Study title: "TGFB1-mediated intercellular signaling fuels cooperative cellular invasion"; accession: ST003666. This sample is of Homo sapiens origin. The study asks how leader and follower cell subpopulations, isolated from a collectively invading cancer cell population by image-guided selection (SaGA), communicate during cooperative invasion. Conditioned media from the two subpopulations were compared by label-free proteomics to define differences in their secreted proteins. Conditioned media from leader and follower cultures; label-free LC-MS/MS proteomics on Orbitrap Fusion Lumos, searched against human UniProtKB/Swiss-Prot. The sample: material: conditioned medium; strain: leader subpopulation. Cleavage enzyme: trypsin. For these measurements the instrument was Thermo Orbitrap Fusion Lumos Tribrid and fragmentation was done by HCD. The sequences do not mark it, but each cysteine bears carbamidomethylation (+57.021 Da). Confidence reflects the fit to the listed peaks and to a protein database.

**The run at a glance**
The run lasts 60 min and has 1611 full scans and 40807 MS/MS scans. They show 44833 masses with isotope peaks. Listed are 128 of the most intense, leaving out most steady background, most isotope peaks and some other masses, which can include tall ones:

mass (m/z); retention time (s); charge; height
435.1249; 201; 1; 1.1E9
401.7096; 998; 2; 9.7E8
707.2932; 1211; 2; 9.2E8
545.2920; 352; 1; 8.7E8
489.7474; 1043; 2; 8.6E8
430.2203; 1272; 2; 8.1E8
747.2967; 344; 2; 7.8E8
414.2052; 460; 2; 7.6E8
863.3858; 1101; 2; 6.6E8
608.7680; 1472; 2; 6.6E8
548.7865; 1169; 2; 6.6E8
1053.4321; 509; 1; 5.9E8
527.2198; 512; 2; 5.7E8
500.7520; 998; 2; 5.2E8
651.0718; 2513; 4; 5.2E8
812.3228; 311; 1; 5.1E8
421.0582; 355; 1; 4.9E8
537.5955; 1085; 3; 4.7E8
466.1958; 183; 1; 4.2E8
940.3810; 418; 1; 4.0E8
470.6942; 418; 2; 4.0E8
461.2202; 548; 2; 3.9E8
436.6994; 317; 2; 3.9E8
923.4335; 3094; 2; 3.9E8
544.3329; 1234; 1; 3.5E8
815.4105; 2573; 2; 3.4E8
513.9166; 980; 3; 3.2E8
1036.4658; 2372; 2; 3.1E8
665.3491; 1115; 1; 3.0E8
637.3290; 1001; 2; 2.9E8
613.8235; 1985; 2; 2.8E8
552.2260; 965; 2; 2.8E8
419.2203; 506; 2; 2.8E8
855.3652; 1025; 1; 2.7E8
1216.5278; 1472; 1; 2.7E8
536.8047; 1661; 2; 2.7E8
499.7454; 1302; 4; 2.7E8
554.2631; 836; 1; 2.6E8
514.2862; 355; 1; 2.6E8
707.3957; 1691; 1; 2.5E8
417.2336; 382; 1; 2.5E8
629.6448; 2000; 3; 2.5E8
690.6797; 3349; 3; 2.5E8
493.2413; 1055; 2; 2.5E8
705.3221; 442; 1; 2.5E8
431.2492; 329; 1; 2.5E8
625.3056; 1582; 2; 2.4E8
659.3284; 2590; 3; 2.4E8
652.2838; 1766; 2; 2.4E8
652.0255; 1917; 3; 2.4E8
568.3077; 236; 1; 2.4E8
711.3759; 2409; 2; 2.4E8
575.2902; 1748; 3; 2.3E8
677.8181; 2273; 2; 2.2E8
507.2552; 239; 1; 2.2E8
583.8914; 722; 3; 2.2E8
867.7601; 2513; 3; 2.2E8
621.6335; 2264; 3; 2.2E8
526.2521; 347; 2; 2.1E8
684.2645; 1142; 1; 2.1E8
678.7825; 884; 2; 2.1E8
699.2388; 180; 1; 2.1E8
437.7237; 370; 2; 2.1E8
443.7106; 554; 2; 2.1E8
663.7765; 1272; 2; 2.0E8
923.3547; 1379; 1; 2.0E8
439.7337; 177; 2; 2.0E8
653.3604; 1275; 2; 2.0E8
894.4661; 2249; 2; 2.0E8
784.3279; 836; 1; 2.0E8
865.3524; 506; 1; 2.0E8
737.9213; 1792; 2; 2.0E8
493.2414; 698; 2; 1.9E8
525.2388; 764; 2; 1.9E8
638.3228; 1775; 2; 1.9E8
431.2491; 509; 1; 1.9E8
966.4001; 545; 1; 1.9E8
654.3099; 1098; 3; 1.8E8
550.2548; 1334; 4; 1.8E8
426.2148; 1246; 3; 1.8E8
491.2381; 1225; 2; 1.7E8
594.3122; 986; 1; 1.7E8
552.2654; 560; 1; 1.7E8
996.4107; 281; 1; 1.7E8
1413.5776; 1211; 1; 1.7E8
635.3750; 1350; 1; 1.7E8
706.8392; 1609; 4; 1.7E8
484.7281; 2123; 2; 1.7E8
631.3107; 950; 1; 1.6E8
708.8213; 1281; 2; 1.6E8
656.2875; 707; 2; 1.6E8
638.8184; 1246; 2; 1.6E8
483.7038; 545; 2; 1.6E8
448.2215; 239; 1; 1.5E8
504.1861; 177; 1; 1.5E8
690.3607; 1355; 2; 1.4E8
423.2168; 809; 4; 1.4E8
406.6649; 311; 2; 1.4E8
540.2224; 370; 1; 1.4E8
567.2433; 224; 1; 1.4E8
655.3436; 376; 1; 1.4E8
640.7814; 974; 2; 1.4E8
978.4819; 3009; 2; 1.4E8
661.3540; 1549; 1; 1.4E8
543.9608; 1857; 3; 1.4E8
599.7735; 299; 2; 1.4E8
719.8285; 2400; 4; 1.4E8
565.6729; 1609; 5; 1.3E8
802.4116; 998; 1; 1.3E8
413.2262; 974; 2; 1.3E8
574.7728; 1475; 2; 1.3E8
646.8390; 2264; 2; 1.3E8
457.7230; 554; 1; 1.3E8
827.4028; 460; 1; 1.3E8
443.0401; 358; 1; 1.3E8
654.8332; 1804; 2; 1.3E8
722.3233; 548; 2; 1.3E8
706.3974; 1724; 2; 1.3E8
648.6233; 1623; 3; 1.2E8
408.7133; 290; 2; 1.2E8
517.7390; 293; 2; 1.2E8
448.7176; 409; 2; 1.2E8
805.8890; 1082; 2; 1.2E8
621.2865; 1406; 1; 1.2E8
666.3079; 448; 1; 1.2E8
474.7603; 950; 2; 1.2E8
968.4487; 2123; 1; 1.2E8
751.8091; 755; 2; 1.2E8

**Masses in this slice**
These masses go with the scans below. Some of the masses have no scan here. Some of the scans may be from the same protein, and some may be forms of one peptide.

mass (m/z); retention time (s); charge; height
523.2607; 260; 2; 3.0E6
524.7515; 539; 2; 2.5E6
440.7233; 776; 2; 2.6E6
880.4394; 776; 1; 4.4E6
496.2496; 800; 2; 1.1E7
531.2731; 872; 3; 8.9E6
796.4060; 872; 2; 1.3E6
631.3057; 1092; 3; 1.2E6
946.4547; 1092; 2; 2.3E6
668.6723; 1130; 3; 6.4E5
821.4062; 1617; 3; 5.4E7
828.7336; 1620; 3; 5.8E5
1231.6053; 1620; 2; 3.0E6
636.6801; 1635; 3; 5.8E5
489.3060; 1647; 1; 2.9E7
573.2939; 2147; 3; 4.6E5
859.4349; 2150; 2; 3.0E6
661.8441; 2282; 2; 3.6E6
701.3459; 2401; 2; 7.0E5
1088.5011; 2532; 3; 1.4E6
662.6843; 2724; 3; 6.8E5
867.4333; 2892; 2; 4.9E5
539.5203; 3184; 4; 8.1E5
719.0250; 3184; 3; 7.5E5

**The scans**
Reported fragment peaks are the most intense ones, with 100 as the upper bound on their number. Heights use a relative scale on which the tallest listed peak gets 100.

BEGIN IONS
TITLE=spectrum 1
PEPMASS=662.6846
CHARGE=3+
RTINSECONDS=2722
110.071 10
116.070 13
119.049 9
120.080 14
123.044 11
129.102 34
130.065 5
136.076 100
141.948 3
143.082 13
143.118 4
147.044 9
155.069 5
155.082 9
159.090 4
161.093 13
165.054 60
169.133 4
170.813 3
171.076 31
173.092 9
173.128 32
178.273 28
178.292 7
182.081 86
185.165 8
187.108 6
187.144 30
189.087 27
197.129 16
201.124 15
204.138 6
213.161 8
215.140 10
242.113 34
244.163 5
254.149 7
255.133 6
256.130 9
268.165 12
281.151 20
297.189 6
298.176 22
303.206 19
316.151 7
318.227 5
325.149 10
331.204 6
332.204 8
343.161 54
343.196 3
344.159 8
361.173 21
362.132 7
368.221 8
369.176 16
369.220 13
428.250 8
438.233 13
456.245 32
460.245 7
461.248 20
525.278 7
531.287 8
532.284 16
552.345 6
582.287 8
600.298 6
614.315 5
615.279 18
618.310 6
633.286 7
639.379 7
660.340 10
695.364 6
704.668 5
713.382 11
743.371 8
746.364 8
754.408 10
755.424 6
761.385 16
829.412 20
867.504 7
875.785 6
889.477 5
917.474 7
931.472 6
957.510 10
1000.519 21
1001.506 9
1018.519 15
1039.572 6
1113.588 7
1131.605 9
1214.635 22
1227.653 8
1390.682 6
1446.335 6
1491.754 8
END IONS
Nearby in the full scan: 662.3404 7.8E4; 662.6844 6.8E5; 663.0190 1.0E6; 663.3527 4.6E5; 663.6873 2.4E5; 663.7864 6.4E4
Best match: STATISGLKPGVDYTITVY (fairly confident)
From: Fibronectin (FN1, P02751)
Peak assignments:
| m/z | ion |
|---|---|
| 136.076 | immonium Y |
| 161.093 | a2 |
| 171.076 | b2-H2O |
| 182.081 | y1 |
| 189.087 | b2 |
| 242.113 | b3-H2O |
| 254.149 | PGV internal |
| 281.151 | y2 |
| 343.161 | b4-H2O |
| 361.173 | b4 |
| 369.176 | PGVD internal |
| 456.245 | b5-H2O |
| 600.298 | b7-H2O |
| 618.310 | b7 |
| 633.286 | PGVDYT internal |
| 713.382 | y13 2+ |
| 1227.653 | b13 |
| 1491.754 | b15 |

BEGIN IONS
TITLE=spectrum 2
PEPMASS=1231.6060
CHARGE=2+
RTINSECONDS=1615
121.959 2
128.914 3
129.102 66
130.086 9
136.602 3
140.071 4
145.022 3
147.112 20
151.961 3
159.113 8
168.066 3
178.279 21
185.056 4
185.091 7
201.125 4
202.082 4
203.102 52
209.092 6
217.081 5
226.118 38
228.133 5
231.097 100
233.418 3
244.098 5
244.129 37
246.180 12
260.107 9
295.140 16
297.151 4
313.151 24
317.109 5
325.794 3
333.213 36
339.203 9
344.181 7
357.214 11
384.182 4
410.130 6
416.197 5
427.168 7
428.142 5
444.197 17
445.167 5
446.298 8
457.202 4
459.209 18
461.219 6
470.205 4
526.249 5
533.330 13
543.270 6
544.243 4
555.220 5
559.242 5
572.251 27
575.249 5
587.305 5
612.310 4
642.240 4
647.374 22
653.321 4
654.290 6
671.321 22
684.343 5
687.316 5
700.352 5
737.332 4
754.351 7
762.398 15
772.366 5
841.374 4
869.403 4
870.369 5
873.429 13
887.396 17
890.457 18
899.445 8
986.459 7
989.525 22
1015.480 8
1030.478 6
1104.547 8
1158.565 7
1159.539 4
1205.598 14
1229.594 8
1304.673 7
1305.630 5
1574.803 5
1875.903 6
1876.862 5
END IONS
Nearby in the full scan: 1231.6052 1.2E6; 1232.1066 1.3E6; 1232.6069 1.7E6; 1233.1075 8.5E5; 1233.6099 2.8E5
Best match: TEIDKPSQMQVTDVQDNSISVK (confident)
From: Fibronectin (FN1, P02751)
Peak assignments:
| m/z | ion |
|---|---|
| 129.102 | y1-H2O |
| 130.086 | y1-NH3 |
| 147.112 | y1 |
| 185.091 | PS internal |
| 202.082 | NS internal |
| 203.102 | a2 |
| 217.081 | TD internal |
| 228.133 | QV internal |
| 231.097 | b2 |
| 244.129 | DK internal |
| 246.180 | y2 |
| 260.107 | QM internal |
| 295.140 | PSQ-H2O internal |
| 313.151 | PSQ internal |
| 317.109 | DNS internal |
| 333.213 | y3 |
| 344.181 | b3 |
| 357.214 | IDK internal |
| 445.167 | QDNS internal |
| 446.298 | y4 |
| 457.202 | VQDN internal |
| 459.209 | b4 |
| 533.330 | y5 |
| 572.251 | PSQMQ internal |
| 587.305 | b5 |
| 647.374 | y6 |
| 671.321 | b12-NH3 2+ |
| 754.351 | b7-NH3 |
| 762.398 | y7 |
| 873.429 | y8-NH3 |
| 890.457 | y8 |
| 899.445 | b8 |
| 989.525 | y9 |
| 1030.478 | b9 |
| 1104.547 | y10 |
| 1205.598 | y11 |
| 1304.673 | y12 |
| 1875.903 | y17 |

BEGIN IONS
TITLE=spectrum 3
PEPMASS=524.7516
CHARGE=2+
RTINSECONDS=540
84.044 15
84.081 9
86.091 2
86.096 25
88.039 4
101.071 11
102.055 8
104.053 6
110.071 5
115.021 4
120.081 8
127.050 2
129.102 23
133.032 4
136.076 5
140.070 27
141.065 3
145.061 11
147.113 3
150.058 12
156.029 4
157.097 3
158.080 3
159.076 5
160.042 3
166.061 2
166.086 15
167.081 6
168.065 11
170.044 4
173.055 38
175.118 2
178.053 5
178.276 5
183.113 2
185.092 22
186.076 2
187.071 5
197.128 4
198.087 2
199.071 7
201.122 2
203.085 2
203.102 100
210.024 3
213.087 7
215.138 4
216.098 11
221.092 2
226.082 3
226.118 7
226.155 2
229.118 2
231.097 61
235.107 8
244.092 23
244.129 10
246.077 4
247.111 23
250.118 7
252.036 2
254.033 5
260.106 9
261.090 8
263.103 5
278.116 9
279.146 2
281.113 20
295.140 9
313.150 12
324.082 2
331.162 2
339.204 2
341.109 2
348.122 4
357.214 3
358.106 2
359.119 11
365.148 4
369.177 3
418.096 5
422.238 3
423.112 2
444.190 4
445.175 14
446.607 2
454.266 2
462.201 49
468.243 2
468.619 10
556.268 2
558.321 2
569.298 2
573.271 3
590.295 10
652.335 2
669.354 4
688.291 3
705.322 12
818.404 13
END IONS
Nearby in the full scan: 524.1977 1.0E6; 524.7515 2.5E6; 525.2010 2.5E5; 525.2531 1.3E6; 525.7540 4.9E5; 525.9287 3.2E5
Best match: TEIDKPSQM (confident)
From: Fibronectin (FN1, P02751)
Peak assignments:
| m/z | ion |
|---|---|
| 84.044 | immonium E-H2O |
| 84.081 | immonium K-NH3 |
| 86.096 | immonium L/I |
| 88.039 | immonium D |
| 101.071 | immonium Q |
| 102.055 | immonium E |
| 104.053 | immonium M |
| 150.058 | y1 |
| 203.102 | a2 |
| 213.087 | b2-H2O |
| 231.097 | b2 |
| 260.106 | y2-H2O |
| 261.090 | y2-NH3 |
| 278.116 | y2 |
| 295.140 | PSQ-H2O internal |
| 313.150 | PSQ internal |
| 348.122 | y3-NH3 |
| 357.214 | IDK internal |
| 365.148 | y3 |
| 444.190 | y4-H2O |
| 445.175 | y4-NH3 |
| 454.266 | IDKP internal |
| 462.201 | y4 |
| 573.271 | y5-NH3 |
| 590.295 | y5 |
| 688.291 | y6-NH3 |
| 705.322 | y6 |
| 818.404 | y7 |

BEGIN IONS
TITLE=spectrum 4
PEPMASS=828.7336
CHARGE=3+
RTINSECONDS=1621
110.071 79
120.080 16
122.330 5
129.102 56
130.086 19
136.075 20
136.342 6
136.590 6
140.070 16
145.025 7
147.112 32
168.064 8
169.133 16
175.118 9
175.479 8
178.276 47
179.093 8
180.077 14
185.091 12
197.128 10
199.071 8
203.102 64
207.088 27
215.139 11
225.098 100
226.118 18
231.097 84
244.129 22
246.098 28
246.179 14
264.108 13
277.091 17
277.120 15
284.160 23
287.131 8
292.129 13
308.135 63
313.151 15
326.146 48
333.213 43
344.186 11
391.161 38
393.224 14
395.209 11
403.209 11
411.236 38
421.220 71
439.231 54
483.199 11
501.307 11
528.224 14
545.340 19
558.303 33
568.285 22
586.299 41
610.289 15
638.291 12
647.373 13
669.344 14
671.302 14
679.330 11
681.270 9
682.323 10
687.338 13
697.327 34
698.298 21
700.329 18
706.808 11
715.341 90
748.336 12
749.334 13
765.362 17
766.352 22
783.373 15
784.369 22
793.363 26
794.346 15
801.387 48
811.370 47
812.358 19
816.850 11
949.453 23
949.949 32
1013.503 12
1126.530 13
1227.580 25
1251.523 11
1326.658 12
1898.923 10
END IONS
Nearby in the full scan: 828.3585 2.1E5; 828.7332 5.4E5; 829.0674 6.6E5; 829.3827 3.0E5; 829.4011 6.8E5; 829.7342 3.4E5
Relative to scan 2, the neutral mass is about 21.98 Da heavier. Recurring here: that scan's b2, b3, y1, y2, y3 and y6. Moved by the same mass: that scan's y7 to 784.369, y10 to 1126.530, y11 to 1227.580, y12 to 1326.658.
Best match: TEIDKPSQMQVTDVQDNSISVK plus a sodium ion in place of a proton (+21.982 Da), site not determined (fairly confident)
From: Fibronectin (FN1, P02751)
Peak assignments:
| m/z | ion |
|---|---|
| 129.102 | y1-H2O |
| 130.086 | y1-NH3 |
| 147.112 | y1 |
| 203.102 | a2 |
| 215.139 | y4-NH3 2+ |
| 231.097 | b2 |
| 246.179 | y2 |
| 313.151 | PSQ internal |
| 333.213 | y3 |
| 344.186 | b3 |
| 647.373 | y6 |
| 784.369 | y7 |
| 793.363 | y14 2+ |
| 949.453 | y17 2+ |
| 949.949 | y17 2+ isotope |
| 1013.503 | y18 2+ |
| 1126.530 | y10 |
| 1227.580 | y11 |
| 1326.658 | y12 |

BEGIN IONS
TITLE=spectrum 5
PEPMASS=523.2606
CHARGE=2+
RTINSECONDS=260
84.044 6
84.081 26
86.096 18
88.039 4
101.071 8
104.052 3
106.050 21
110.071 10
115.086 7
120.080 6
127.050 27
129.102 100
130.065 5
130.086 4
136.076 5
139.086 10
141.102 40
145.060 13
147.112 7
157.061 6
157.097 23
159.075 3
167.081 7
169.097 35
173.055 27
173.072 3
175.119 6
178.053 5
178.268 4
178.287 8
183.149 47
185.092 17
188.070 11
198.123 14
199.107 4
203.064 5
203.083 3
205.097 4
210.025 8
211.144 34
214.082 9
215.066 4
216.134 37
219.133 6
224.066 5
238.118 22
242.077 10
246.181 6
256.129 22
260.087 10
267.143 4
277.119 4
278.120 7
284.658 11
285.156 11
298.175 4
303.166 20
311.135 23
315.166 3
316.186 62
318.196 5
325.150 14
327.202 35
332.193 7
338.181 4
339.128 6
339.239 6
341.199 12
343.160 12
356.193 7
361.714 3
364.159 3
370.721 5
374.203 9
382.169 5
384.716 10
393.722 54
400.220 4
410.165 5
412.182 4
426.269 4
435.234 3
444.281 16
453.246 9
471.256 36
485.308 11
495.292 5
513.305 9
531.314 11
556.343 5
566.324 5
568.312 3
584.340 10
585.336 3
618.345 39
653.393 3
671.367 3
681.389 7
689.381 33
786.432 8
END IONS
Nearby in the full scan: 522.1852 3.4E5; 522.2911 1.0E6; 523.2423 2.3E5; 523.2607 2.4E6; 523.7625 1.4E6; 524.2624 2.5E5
Best match: GDSPASSKPIS (confident)
From: Fibronectin (FN1, P02751)
Peak assignments:
| m/z | ion |
|---|---|
| 84.081 | immonium K-NH3 |
| 86.096 | immonium L/I |
| 88.039 | y1-H2O |
| 106.050 | y1 |
| 145.060 | a2 |
| 173.055 | b2 |
| 219.133 | y2 |
| 238.118 | SPA-H2O internal |
| 242.077 | b3-H2O |
| 256.129 | SPA internal |
| 260.087 | b3 |
| 285.156 | SSK-H2O internal |
| 298.175 | y3-H2O |
| 303.166 | SSK internal |
| 316.186 | y3 |
| 339.128 | b4-H2O |
| 339.239 | KPI internal |
| 343.160 | SPAS internal |
| 374.203 | ASSK internal |
| 384.716 | y8-H2O 2+ |
| 393.722 | y8 2+ |
| 400.220 | SSKP internal |
| 410.165 | b5-H2O |
| 426.269 | y4-H2O |
| 444.281 | y4 |
| 471.256 | PASSK internal |
| 513.305 | y5-H2O |
| 531.314 | y5 |
| 568.312 | PASSKP internal |
| 618.345 | y6 |
| 671.367 | y7-H2O |
| 689.381 | y7 |
| 786.432 | y8 |

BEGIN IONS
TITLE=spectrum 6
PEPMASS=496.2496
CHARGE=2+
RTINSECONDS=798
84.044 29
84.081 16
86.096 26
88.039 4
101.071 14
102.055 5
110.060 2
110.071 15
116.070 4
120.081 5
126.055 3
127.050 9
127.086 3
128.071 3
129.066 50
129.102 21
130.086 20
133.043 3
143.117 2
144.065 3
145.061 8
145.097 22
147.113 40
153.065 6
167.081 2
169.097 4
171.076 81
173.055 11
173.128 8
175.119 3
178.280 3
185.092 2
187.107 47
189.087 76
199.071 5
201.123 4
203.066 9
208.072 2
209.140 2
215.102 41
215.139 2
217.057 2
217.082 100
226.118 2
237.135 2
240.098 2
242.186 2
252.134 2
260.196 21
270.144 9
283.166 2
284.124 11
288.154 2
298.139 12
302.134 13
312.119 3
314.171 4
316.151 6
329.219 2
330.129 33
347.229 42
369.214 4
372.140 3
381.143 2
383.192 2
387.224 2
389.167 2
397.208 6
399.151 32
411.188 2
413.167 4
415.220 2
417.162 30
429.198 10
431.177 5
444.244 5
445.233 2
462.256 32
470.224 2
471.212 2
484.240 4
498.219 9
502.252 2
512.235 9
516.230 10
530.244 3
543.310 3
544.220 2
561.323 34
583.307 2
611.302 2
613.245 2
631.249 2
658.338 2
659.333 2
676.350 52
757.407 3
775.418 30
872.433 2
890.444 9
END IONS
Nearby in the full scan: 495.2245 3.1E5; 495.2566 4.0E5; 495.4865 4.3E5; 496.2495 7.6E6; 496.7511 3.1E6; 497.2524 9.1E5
Best match: TDVDVDSIK (confident)
From: Fibronectin (FN1, P02751)
Peak assignments:
| m/z | ion |
|---|---|
| 84.081 | immonium K-NH3 |
| 86.096 | immonium L/I |
| 88.039 | immonium D |
| 129.102 | y1-H2O |
| 130.086 | y1-NH3 |
| 147.113 | y1 |
| 173.128 | SI-CO internal |
| 187.107 | DV-CO internal |
| 189.087 | a2 |
| 199.071 | b2-H2O |
| 201.123 | SI internal |
| 203.066 | DS internal |
| 215.102 | DV internal |
| 217.082 | b2 |
| 242.186 | y2-H2O |
| 260.196 | y2 |
| 284.124 | VDS-H2O internal |
| 288.154 | a3 |
| 298.139 | b3-H2O |
| 302.134 | VDS internal |
| 314.171 | VDV internal |
| 316.151 | b3 |
| 329.219 | y3-H2O |
| 330.129 | DVD internal |
| 347.229 | y3 |
| 413.167 | b4-H2O |
| 415.220 | VDSI internal |
| 417.162 | DVDS internal |
| 429.198 | DVDV internal |
| 431.177 | b4 |
| 444.244 | y4-H2O |
| 445.233 | y4-NH3 |
| 462.256 | y4 |
| 502.252 | a5 |
| 512.235 | b5-H2O |
| 530.244 | b5 |
| 543.310 | y5-H2O |
| 561.323 | y5 |
| 658.338 | y6-H2O |
| 676.350 | y6 |
| 757.407 | y7-H2O |
| 775.418 | y7 |
| 872.433 | y8-H2O |
| 890.444 | y8 |

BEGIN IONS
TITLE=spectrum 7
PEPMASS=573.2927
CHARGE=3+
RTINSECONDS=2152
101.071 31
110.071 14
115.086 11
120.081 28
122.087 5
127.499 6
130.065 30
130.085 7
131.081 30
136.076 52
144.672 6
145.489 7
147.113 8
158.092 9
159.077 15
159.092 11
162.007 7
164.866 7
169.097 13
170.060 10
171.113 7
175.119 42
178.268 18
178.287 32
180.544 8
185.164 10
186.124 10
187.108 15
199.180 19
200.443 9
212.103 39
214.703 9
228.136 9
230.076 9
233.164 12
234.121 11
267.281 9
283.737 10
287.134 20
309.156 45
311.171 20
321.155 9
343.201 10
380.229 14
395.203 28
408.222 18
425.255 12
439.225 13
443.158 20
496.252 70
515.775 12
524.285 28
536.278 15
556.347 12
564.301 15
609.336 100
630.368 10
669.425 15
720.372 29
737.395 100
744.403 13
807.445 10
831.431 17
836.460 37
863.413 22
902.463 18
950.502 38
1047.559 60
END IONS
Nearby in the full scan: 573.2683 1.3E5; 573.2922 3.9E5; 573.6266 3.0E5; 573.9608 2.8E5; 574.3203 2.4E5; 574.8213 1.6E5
Best match: SAQWTPPNVQLTGYR (confident)
From: Fibronectin (FN1, P02751)
Peak assignments:
| m/z | ion |
|---|---|
| 101.071 | immonium Q |
| 131.081 | a2 |
| 136.076 | immonium Y |
| 158.092 | y1-NH3 |
| 159.077 | b2 |
| 159.092 | immonium W |
| 175.119 | y1 |
| 212.103 | PN internal |
| 228.136 | VQ internal |
| 287.134 | b3 |
| 309.156 | PPN internal |
| 311.171 | PNV internal |
| 321.155 | y2-NH3 |
| 343.201 | QLT internal |
| 395.203 | y3 |
| 408.222 | PPNV internal |
| 496.252 | y4 |
| 515.775 | y9-NH3 2+ |
| 524.285 | y9 2+ |
| 564.301 | y10-NH3 2+ |
| 609.336 | y5 |
| 720.372 | y6-NH3 |
| 737.395 | y6 |
| 836.460 | y7 |
| 950.502 | y8 |
| 1047.559 | y9 |

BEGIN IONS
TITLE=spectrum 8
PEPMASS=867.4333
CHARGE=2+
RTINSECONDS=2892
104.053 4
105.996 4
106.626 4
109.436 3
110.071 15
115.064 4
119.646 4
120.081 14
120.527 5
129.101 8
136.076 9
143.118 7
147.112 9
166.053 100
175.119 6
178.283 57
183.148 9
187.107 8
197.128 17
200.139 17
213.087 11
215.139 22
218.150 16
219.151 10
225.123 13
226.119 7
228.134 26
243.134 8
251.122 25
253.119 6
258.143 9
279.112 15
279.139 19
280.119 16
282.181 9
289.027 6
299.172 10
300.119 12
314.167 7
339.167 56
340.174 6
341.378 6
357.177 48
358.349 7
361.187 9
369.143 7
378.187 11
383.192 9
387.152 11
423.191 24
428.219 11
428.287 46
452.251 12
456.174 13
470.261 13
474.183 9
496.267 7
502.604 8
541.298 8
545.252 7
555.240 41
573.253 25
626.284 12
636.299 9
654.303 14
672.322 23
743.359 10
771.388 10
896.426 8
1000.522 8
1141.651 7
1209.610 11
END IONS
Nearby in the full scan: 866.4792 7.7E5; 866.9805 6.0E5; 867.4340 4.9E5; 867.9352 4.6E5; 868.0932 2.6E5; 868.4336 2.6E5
Best match: EINLAPDSSSVVVSGLM(ox) (fairly confident)
From: Fibronectin (FN1, P02751)
Peak assignments:
| m/z | ion |
|---|---|
| 104.053 | immonium M |
| 166.053 | y1 |
| 215.139 | a2 |
| 225.123 | b2-H2O |
| 243.134 | b2 |
| 258.143 | SGL internal |
| 279.139 | y2 |
| 282.181 | LAP internal |
| 299.172 | NLA internal |
| 300.119 | PDS internal |
| 339.167 | b3-H2O |
| 357.177 | b3 |
| 387.152 | PDSS internal |
| 423.191 | y4 |
| 452.251 | b4-H2O |
| 470.261 | b4 |
| 474.183 | PDSSS internal |
| 541.298 | b5 |
| 573.253 | PDSSSV internal |

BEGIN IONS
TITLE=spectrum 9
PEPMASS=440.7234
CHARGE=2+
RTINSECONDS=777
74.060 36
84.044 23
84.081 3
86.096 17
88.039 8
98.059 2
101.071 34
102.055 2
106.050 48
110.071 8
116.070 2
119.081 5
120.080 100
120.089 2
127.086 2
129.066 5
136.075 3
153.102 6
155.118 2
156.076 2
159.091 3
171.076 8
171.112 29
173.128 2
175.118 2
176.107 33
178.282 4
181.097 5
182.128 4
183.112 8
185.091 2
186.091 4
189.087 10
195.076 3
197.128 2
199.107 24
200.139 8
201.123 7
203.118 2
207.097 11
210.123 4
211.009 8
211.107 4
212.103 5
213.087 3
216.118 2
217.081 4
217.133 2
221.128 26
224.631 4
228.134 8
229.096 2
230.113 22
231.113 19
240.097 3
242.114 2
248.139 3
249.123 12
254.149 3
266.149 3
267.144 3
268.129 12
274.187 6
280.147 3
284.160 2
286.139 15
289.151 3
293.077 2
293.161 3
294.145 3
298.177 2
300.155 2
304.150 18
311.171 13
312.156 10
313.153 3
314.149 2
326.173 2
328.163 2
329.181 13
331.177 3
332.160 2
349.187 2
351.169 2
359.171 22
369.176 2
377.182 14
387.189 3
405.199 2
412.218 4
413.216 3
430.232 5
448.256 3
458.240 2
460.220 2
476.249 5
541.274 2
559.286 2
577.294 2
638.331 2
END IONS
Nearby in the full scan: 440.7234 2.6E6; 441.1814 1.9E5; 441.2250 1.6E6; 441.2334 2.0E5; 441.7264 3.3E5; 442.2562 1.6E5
Best match: FTQVTPTS (confident)
From: Fibronectin (FN1, P02751)
Peak assignments:
| m/z | ion |
|---|---|
| 74.060 | immonium T |
| 84.044 | immonium Q-NH3 |
| 88.039 | y1-H2O |
| 101.071 | immonium Q |
| 106.050 | y1 |
| 120.080 | immonium F |
| 189.087 | y2-H2O |
| 207.097 | y2 |
| 221.128 | a2 |
| 231.113 | b2-H2O |
| 249.123 | b2 |
| 286.139 | y3-H2O |
| 298.177 | VTP internal |
| 300.155 | TPT internal |
| 304.150 | y3 |
| 311.171 | TQV-H2O internal |
| 329.181 | TQV internal |
| 349.187 | a3 |
| 359.171 | b3-H2O |
| 377.182 | b3 |
| 387.189 | y4-H2O |
| 405.199 | y4 |
| 430.232 | TQVT internal |
| 448.256 | a4 |
| 458.240 | b4-H2O |
| 476.249 | b4 |
| 559.286 | b5-H2O |
| 577.294 | b5 |

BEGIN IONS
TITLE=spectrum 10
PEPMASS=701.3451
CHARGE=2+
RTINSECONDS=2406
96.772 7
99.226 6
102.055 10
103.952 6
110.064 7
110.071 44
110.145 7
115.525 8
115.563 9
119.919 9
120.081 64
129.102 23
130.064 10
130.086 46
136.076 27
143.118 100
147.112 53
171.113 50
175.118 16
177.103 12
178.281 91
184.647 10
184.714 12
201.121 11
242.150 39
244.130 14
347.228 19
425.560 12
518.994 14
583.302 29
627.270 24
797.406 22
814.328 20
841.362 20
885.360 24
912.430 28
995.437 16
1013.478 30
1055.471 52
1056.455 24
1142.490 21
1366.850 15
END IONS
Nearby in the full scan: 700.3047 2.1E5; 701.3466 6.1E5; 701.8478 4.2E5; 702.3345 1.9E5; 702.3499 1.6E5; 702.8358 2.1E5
Best match: GLAFTDVDVDSIK with a sodium ion in place of a proton (+21.982 Da); the site is not settled (fairly confident)
From: Fibronectin (FN1, P02751)
Peak assignments:
| m/z | ion |
|---|---|
| 120.081 | immonium F |
| 129.102 | y1-H2O |
| 130.086 | y1-NH3 |
| 143.118 | a2 |
| 147.112 | y1 |
| 171.113 | b2 |
| 201.121 | SI internal |
| 242.150 | b3 |
| 347.228 | y3 |
| 583.302 | y5 |
| 797.406 | y7 |
| 912.430 | y8 |
| 1013.478 | y9 |
| 1055.471 | b10 |
| 1142.490 | b11 |

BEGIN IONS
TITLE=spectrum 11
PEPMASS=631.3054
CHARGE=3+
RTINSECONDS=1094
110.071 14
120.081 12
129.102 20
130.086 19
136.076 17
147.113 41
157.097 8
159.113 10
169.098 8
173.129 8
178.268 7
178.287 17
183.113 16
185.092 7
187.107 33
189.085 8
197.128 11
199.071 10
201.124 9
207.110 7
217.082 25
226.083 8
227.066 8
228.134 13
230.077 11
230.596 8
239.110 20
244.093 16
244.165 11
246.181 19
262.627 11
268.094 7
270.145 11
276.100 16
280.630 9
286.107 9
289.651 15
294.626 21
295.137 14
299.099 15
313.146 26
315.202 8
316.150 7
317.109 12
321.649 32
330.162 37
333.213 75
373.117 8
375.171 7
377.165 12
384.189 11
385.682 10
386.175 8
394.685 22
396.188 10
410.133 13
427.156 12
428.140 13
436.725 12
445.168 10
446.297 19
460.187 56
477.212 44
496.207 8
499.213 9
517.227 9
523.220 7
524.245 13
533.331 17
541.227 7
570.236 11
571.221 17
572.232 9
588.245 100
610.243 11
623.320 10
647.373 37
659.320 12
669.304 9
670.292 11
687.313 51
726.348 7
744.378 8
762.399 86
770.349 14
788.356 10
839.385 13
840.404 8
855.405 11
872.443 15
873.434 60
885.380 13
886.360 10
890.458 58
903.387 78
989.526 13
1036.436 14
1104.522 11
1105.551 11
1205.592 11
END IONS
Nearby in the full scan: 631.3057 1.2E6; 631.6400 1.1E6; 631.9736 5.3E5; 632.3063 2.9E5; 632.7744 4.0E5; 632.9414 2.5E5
Relative to scan 2, this peptide measures about 570.30 Da lighter. The peaks in common include that scan's y3, y4, y5, y6, y7, y8, y9 and y11. Moved by the same mass: that scan's b9 to 460.187 (b4 here).
Best match: PSQM(ox)QVTDVQDNSISVK (confident)
From: Fibronectin (FN1, P02751)
Peak assignments:
| m/z | ion |
|---|---|
| 129.102 | y1-H2O |
| 130.086 | y1-NH3 |
| 147.113 | y1 |
| 157.097 | a2 |
| 159.113 | SV-CO internal |
| 169.098 | SV-H2O internal |
| 173.129 | VT-CO internal |
| 183.113 | VT-H2O internal |
| 185.092 | b2 |
| 187.107 | SV internal |
| 189.085 | TD-CO internal |
| 199.071 | TD-H2O internal |
| 201.124 | VT internal |
| 217.082 | TD internal |
| 228.134 | QV internal |
| 230.077 | DN internal |
| 244.093 | QD internal |
| 246.181 | y2 |
| 276.100 | QM(ox) internal |
| 295.137 | b3-H2O |
| 299.099 | DNS-H2O internal |
| 315.202 | y3-H2O |
| 316.150 | VTD internal |
| 317.109 | DNS internal |
| 333.213 | y3 |
| 375.171 | M(ox)QV internal |
| 396.188 | b4-CH4SO |
| 436.725 | y8-H2O 2+ |
| 445.168 | QDNS internal |
| 446.297 | y4 |
| 460.187 | b4 |
| 524.245 | b5-CH4SO |
| 533.331 | y5 |
| 570.236 | b5-H2O |
| 571.221 | b5-NH3 |
| 588.245 | b5 |
| 647.373 | y6 |
| 659.320 | a6 |
| 669.304 | b6-H2O |
| 670.292 | b6-NH3 |
| 687.313 | b6 |
| 762.399 | y7 |
| 770.349 | b7-H2O |
| 788.356 | b7 |
| 839.385 | b8-CH4SO |
| 872.443 | y8-H2O |
| 873.434 | y8-NH3 |
| 885.380 | b8-H2O |
| 886.360 | b8-NH3 |
| 890.458 | y8 |
| 903.387 | b8 |
| 989.526 | y9 |
| 1205.592 | y11 |

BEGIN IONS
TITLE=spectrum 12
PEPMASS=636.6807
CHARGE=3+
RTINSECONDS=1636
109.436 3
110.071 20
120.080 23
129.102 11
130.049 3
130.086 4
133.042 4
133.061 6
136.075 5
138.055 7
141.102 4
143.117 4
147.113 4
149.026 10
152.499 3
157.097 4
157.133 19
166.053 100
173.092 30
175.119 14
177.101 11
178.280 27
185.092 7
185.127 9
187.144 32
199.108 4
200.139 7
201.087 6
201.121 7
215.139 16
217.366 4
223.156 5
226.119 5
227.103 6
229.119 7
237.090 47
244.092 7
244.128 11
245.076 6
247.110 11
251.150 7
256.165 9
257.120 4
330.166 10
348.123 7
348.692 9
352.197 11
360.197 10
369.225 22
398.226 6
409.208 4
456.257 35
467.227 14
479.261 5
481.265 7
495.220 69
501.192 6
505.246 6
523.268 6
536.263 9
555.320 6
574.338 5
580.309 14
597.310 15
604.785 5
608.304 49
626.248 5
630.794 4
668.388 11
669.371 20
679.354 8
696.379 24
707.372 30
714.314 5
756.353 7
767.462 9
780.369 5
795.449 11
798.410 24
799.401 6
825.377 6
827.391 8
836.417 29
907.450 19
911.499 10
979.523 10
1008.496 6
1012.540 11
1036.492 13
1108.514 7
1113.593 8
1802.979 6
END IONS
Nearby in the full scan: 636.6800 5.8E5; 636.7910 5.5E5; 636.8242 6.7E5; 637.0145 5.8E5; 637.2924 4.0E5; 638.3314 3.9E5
Best match: SRPAQGVVTTLENVSPPR (confident)
From: Fibronectin (FN1, P02751)
Peak assignments:
| m/z | ion |
|---|---|
| 175.119 | y1 |
| 256.165 | GVV internal |
| 348.692 | b7 2+ |
| 352.197 | y3-NH3 |
| 369.225 | y3 |
| 398.226 | b8 2+ |
| 456.257 | y4 |
| 523.268 | b5-NH3 |
| 555.320 | y5 |
| 597.310 | b6 |
| 668.388 | a7 |
| 669.371 | y6 |
| 679.354 | b7-NH3 |
| 696.379 | b7 |
| 795.449 | b8 |
| 798.410 | y7 |
| 911.499 | y8 |
| 979.523 | b10-H2O |
| 1012.540 | y9 |
| 1113.593 | y10 |
| 1802.979 | y17-H2O |

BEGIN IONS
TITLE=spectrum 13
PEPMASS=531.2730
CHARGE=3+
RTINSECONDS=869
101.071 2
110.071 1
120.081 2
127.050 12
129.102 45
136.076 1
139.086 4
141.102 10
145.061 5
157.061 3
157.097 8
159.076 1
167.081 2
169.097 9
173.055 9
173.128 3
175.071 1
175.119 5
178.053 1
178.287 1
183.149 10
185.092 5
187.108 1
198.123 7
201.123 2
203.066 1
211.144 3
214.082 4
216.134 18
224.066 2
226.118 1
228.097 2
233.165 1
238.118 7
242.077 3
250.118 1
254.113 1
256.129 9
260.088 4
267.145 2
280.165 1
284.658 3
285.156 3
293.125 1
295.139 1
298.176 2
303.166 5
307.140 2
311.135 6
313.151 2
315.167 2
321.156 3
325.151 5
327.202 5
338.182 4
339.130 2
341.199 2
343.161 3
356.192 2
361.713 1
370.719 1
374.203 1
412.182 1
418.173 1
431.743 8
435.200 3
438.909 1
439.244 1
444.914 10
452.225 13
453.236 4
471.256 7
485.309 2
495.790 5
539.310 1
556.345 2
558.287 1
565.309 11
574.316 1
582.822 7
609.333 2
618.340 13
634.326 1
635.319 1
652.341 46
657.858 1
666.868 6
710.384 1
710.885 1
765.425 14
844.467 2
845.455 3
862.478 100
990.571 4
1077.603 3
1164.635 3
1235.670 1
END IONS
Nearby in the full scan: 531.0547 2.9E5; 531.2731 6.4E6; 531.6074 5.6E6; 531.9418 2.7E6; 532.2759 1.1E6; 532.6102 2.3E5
Relative to scan 5, the neutral mass is about 546.29 Da heavier. Shared peaks include that scan's b2 and b3. Shifted by that mass: scan 5's y1 to 652.341 (y5 here), y2 to 765.425 (y6 here), y3 to 862.478 (y7 here), y4 to 990.571 (y8 here), y5 to 1077.603 (y9 here).
Best match: GDSPASSKPISINYR (confident)
From: Fibronectin (FN1, P02751)
Peak assignments:
| m/z | ion |
|---|---|
| 136.076 | immonium Y |
| 141.102 | PA-CO internal |
| 145.061 | a2 |
| 157.061 | SS-H2O internal |
| 157.097 | SP-CO internal |
| 159.076 | AS internal |
| 167.081 | SP-H2O internal |
| 169.097 | PA internal |
| 173.055 | b2 |
| 173.128 | IS-CO internal |
| 175.071 | SS internal |
| 175.119 | y1 |
| 183.149 | PI-CO internal |
| 185.092 | SP internal |
| 198.123 | SK-H2O internal |
| 201.123 | IS internal |
| 203.066 | DS internal |
| 211.144 | PI internal |
| 216.134 | SK internal |
| 238.118 | SPA-H2O internal |
| 242.077 | b3-H2O |
| 256.129 | SPA internal |
| 260.088 | b3 |
| 280.165 | PIS-H2O internal |
| 285.156 | SSK-H2O internal |
| 298.176 | PIS internal |
| 303.166 | SSK internal |
| 315.167 | SIN internal |
| 321.156 | y2-NH3 |
| 338.182 | y2 |
| 339.130 | b4-H2O |
| 343.161 | SPAS internal |
| 374.203 | ASSK internal |
| 431.743 | y7 2+ |
| 435.200 | y3-NH3 |
| 444.914 | y12 3+ |
| 452.225 | y3 |
| 471.256 | PASSK internal |
| 495.790 | y8 2+ |
| 539.310 | y9 2+ |
| 565.309 | y4 |
| 582.822 | y10 2+ |
| 609.333 | y11-H2O 2+ |
| 618.340 | y11 2+ |
| 634.326 | y5-H2O |
| 635.319 | y5-NH3 |
| 652.341 | y5 |
| 657.858 | y12-H2O 2+ |
| 666.868 | y12 2+ |
| 710.384 | y13 2+ |
| 710.885 | y13 2+ isotope |
| 765.425 | y6 |
| 844.467 | y7-H2O |
| 845.455 | y7-NH3 |
| 862.478 | y7 |
| 990.571 | y8 |
| 1077.603 | y9 |
| 1164.635 | y10 |
| 1235.670 | y11 |

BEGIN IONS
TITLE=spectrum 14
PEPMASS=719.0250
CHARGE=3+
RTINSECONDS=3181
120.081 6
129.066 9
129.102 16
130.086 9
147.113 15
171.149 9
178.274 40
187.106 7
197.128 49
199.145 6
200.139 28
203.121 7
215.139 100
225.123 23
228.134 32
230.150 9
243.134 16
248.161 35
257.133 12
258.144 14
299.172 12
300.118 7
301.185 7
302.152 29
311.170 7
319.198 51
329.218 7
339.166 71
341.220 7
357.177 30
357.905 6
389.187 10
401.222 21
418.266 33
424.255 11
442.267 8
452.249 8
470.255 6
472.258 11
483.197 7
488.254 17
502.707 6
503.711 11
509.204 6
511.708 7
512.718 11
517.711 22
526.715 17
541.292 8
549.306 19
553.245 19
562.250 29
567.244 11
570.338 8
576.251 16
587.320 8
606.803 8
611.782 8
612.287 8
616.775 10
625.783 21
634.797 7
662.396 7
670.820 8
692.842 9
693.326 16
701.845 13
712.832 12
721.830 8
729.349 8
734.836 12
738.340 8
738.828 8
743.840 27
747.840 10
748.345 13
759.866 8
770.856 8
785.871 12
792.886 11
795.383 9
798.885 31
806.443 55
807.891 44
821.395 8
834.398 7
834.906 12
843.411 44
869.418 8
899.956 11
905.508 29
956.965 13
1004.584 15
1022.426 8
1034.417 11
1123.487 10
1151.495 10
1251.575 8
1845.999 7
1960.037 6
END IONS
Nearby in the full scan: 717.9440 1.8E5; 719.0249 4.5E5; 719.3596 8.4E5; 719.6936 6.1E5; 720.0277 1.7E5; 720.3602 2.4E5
Relative to scan 8, this peptide measures about 421.20 Da heavier. Recurring here: scan 8's b2, b3, b4 and b5.
Best match: EINLAPDSSSVVVSGLMVATK + a calcium ion in place of two protons (+37.947 Da) (site open) (fairly confident)
From: Fibronectin (FN1, P02751)
Peak assignments:
| m/z | ion |
|---|---|
| 129.102 | y1-H2O |
| 130.086 | y1-NH3 |
| 147.113 | y1 |
| 171.149 | VV-CO internal |
| 187.106 | SV internal |
| 199.145 | VV internal |
| 200.139 | IN-CO internal |
| 215.139 | a2 |
| 225.123 | b2-H2O |
| 228.134 | IN internal |
| 230.150 | y2-H2O |
| 243.134 | b2 |
| 248.161 | y2 |
| 258.144 | SGL internal |
| 299.172 | NLA internal |
| 301.185 | y3-H2O |
| 302.152 | GLM internal |
| 319.198 | y3 |
| 339.166 | b3-H2O |
| 341.220 | INL internal |
| 357.177 | b3 |
| 389.187 | SGLM internal |
| 401.222 | GLMV internal |
| 418.266 | y4 |
| 442.267 | a4 |
| 452.249 | b4-H2O |
| 470.255 | b4 |
| 541.292 | b5 |
| 549.306 | y5 |
| 662.396 | y6 |
| 798.885 | y16-H2O 2+ |
| 806.443 | y8 |
| 807.891 | y16 2+ |
| 834.398 | y17-H2O 2+ |
| 834.906 | y17-NH3 2+ |
| 843.411 | y17 2+ |
| 899.956 | y18 2+ |
| 905.508 | y9 |
| 956.965 | y19 2+ |
| 1004.584 | y10 |
| 1034.417 | b10-H2O |
| 1123.487 | a11 |
| 1151.495 | b11 |

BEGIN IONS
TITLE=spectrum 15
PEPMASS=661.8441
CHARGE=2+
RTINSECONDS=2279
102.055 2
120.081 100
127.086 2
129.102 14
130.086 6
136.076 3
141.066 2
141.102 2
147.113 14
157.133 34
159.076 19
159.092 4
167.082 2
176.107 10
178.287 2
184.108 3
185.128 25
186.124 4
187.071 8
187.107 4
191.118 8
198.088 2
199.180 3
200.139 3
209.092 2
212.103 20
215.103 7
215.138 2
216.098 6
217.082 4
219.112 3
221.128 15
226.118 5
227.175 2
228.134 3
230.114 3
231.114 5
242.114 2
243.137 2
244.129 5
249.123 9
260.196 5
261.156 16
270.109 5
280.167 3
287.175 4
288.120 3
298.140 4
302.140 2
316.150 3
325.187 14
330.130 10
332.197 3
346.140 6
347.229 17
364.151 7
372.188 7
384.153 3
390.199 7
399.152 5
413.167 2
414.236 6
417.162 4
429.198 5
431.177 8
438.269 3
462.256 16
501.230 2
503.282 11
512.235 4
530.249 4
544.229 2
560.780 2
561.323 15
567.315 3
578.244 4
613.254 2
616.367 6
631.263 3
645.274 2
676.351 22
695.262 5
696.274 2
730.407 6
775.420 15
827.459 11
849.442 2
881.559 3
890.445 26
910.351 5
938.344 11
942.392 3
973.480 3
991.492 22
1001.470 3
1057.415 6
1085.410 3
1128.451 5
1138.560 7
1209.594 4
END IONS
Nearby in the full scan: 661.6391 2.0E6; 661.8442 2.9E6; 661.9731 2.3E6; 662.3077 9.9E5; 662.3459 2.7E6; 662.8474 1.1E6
Compared with scan 6, this peptide measures about 331.19 Da heavier. The peaks in common include scan 6's y1, y2, y3, y4, y5, y6, y7 and y8.
Best match: LAFTDVDVDSIK (confident)
From: Fibronectin (FN1, P02751)
Peak assignments:
| m/z | ion |
|---|---|
| 120.081 | immonium F |
| 129.102 | y1-H2O |
| 130.086 | y1-NH3 |
| 147.113 | y1 |
| 157.133 | a2 |
| 185.128 | b2 |
| 187.107 | DV-CO internal |
| 191.118 | AF-CO internal |
| 215.103 | DV internal |
| 217.082 | TD internal |
| 219.112 | AF internal |
| 221.128 | FT-CO internal |
| 231.114 | FT-H2O internal |
| 249.123 | FT internal |
| 260.196 | y2 |
| 298.140 | TDV-H2O internal |
| 316.150 | TDV internal |
| 330.130 | DVD internal |
| 332.197 | b3 |
| 346.140 | FTD-H2O internal |
| 347.229 | y3 |
| 364.151 | FTD internal |
| 417.162 | DVDS internal |
| 429.198 | DVDV internal |
| 431.177 | TDVD internal |
| 462.256 | y4 |
| 560.780 | y10-H2O 2+ |
| 561.323 | y5 |
| 676.351 | y6 |
| 775.420 | y7 |
| 890.445 | y8 |
| 973.480 | y9-H2O |
| 991.492 | y9 |
| 1138.560 | y10 |
| 1209.594 | y11 |

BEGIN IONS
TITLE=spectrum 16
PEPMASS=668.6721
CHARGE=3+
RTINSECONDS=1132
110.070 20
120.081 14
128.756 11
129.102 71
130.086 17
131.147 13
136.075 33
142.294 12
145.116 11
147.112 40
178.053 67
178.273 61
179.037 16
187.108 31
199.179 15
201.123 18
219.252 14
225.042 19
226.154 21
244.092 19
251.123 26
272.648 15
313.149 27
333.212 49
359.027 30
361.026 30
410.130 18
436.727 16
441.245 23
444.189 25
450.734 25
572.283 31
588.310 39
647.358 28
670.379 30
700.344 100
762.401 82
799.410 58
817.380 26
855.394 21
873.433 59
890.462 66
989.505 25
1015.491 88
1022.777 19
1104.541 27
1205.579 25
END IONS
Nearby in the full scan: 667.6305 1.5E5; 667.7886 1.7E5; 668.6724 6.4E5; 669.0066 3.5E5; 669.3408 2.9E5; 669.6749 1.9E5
Against scan 2, this peptide measures about 458.20 Da lighter. Shared peaks include scan 2's y1, y3, y7, y8, y10 and y11. Shifted by that mass: that scan's b8 to 441.245 (b4 here), b9 to 572.283 (b5 here).
Best match: KPSQMQVTDVQDNSISVK (confident)
From: Fibronectin (FN1, P02751)
Peak assignments:
| m/z | ion |
|---|---|
| 129.102 | y1-H2O |
| 130.086 | y1-NH3 |
| 147.112 | y1 |
| 187.108 | SV internal |
| 201.123 | VT internal |
| 226.154 | b2 |
| 244.092 | QD internal |
| 313.149 | PSQ internal |
| 333.212 | y3 |
| 436.727 | y8-H2O 2+ |
| 441.245 | b4 |
| 444.189 | PSQM internal |
| 450.734 | b8 2+ |
| 572.283 | b5 |
| 700.344 | b6 |
| 762.401 | y7 |
| 799.410 | b7 |
| 873.433 | y8-NH3 |
| 890.462 | y8 |
| 1015.491 | b9 |
| 1104.541 | y10 |
| 1205.579 | y11 |

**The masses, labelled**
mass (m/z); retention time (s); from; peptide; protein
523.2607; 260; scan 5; GDSPASSKPIS; FN1
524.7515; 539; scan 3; TEIDKPSQM; FN1
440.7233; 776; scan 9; FTQVTPTS; FN1
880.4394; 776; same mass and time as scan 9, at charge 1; FTQVTPTS; FN1
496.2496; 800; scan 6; TDVDVDSIK; FN1
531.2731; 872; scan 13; GDSPASSKPISINYR; FN1
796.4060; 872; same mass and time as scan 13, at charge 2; GDSPASSKPISINYR; FN1
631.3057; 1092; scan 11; PSQM(ox)QVTDVQDNSISVK; FN1
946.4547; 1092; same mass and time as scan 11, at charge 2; PSQM(ox)QVTDVQDNSISVK; FN1
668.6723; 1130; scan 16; KPSQMQVTDVQDNSISVK; FN1
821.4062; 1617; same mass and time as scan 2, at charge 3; TEIDKPSQMQVTDVQDNSISVK; FN1
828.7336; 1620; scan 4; TEIDKPSQMQVTDVQDNSISVK with a sodium ion in place of a proton (+21.982 Da); the site is not settled; FN1
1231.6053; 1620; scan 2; TEIDKPSQMQVTDVQDNSISVK; FN1
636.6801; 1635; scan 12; SRPAQGVVTTLENVSPPR; FN1
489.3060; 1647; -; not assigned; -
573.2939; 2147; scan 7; SAQWTPPNVQLTGYR; FN1
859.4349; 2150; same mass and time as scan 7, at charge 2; SAQWTPPNVQLTGYR; FN1
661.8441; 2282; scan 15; LAFTDVDVDSIK; FN1
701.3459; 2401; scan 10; GLAFTDVDVDSIK + a sodium ion in place of a proton (+21.982 Da) (site open); FN1
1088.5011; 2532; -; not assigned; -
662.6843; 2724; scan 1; STATISGLKPGVDYTITVY; FN1
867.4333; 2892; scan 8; EINLAPDSSSVVVSGLM(ox); FN1
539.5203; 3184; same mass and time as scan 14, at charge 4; EINLAPDSSSVVVSGLMVATK, carrying a calcium ion in place of two protons (+37.947 Da) at an undetermined site; FN1
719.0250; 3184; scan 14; EINLAPDSSSVVVSGLMVATK plus a calcium ion in place of two protons (+37.947 Da), site not determined; FN1

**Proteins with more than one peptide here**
- Scans 1, 2, 3, 4, 5, 6, 7, 8, 9, 10, 11, 12, 13, 14, 15 and 16: 15 peptides of Fibronectin (FN1, P02751). These scans cover residues 1592-1610, 1616-1652, 1728-1740, 1821-1828, 1830-1844, 1858-1878 and 1892-1909 of its 2477 residues.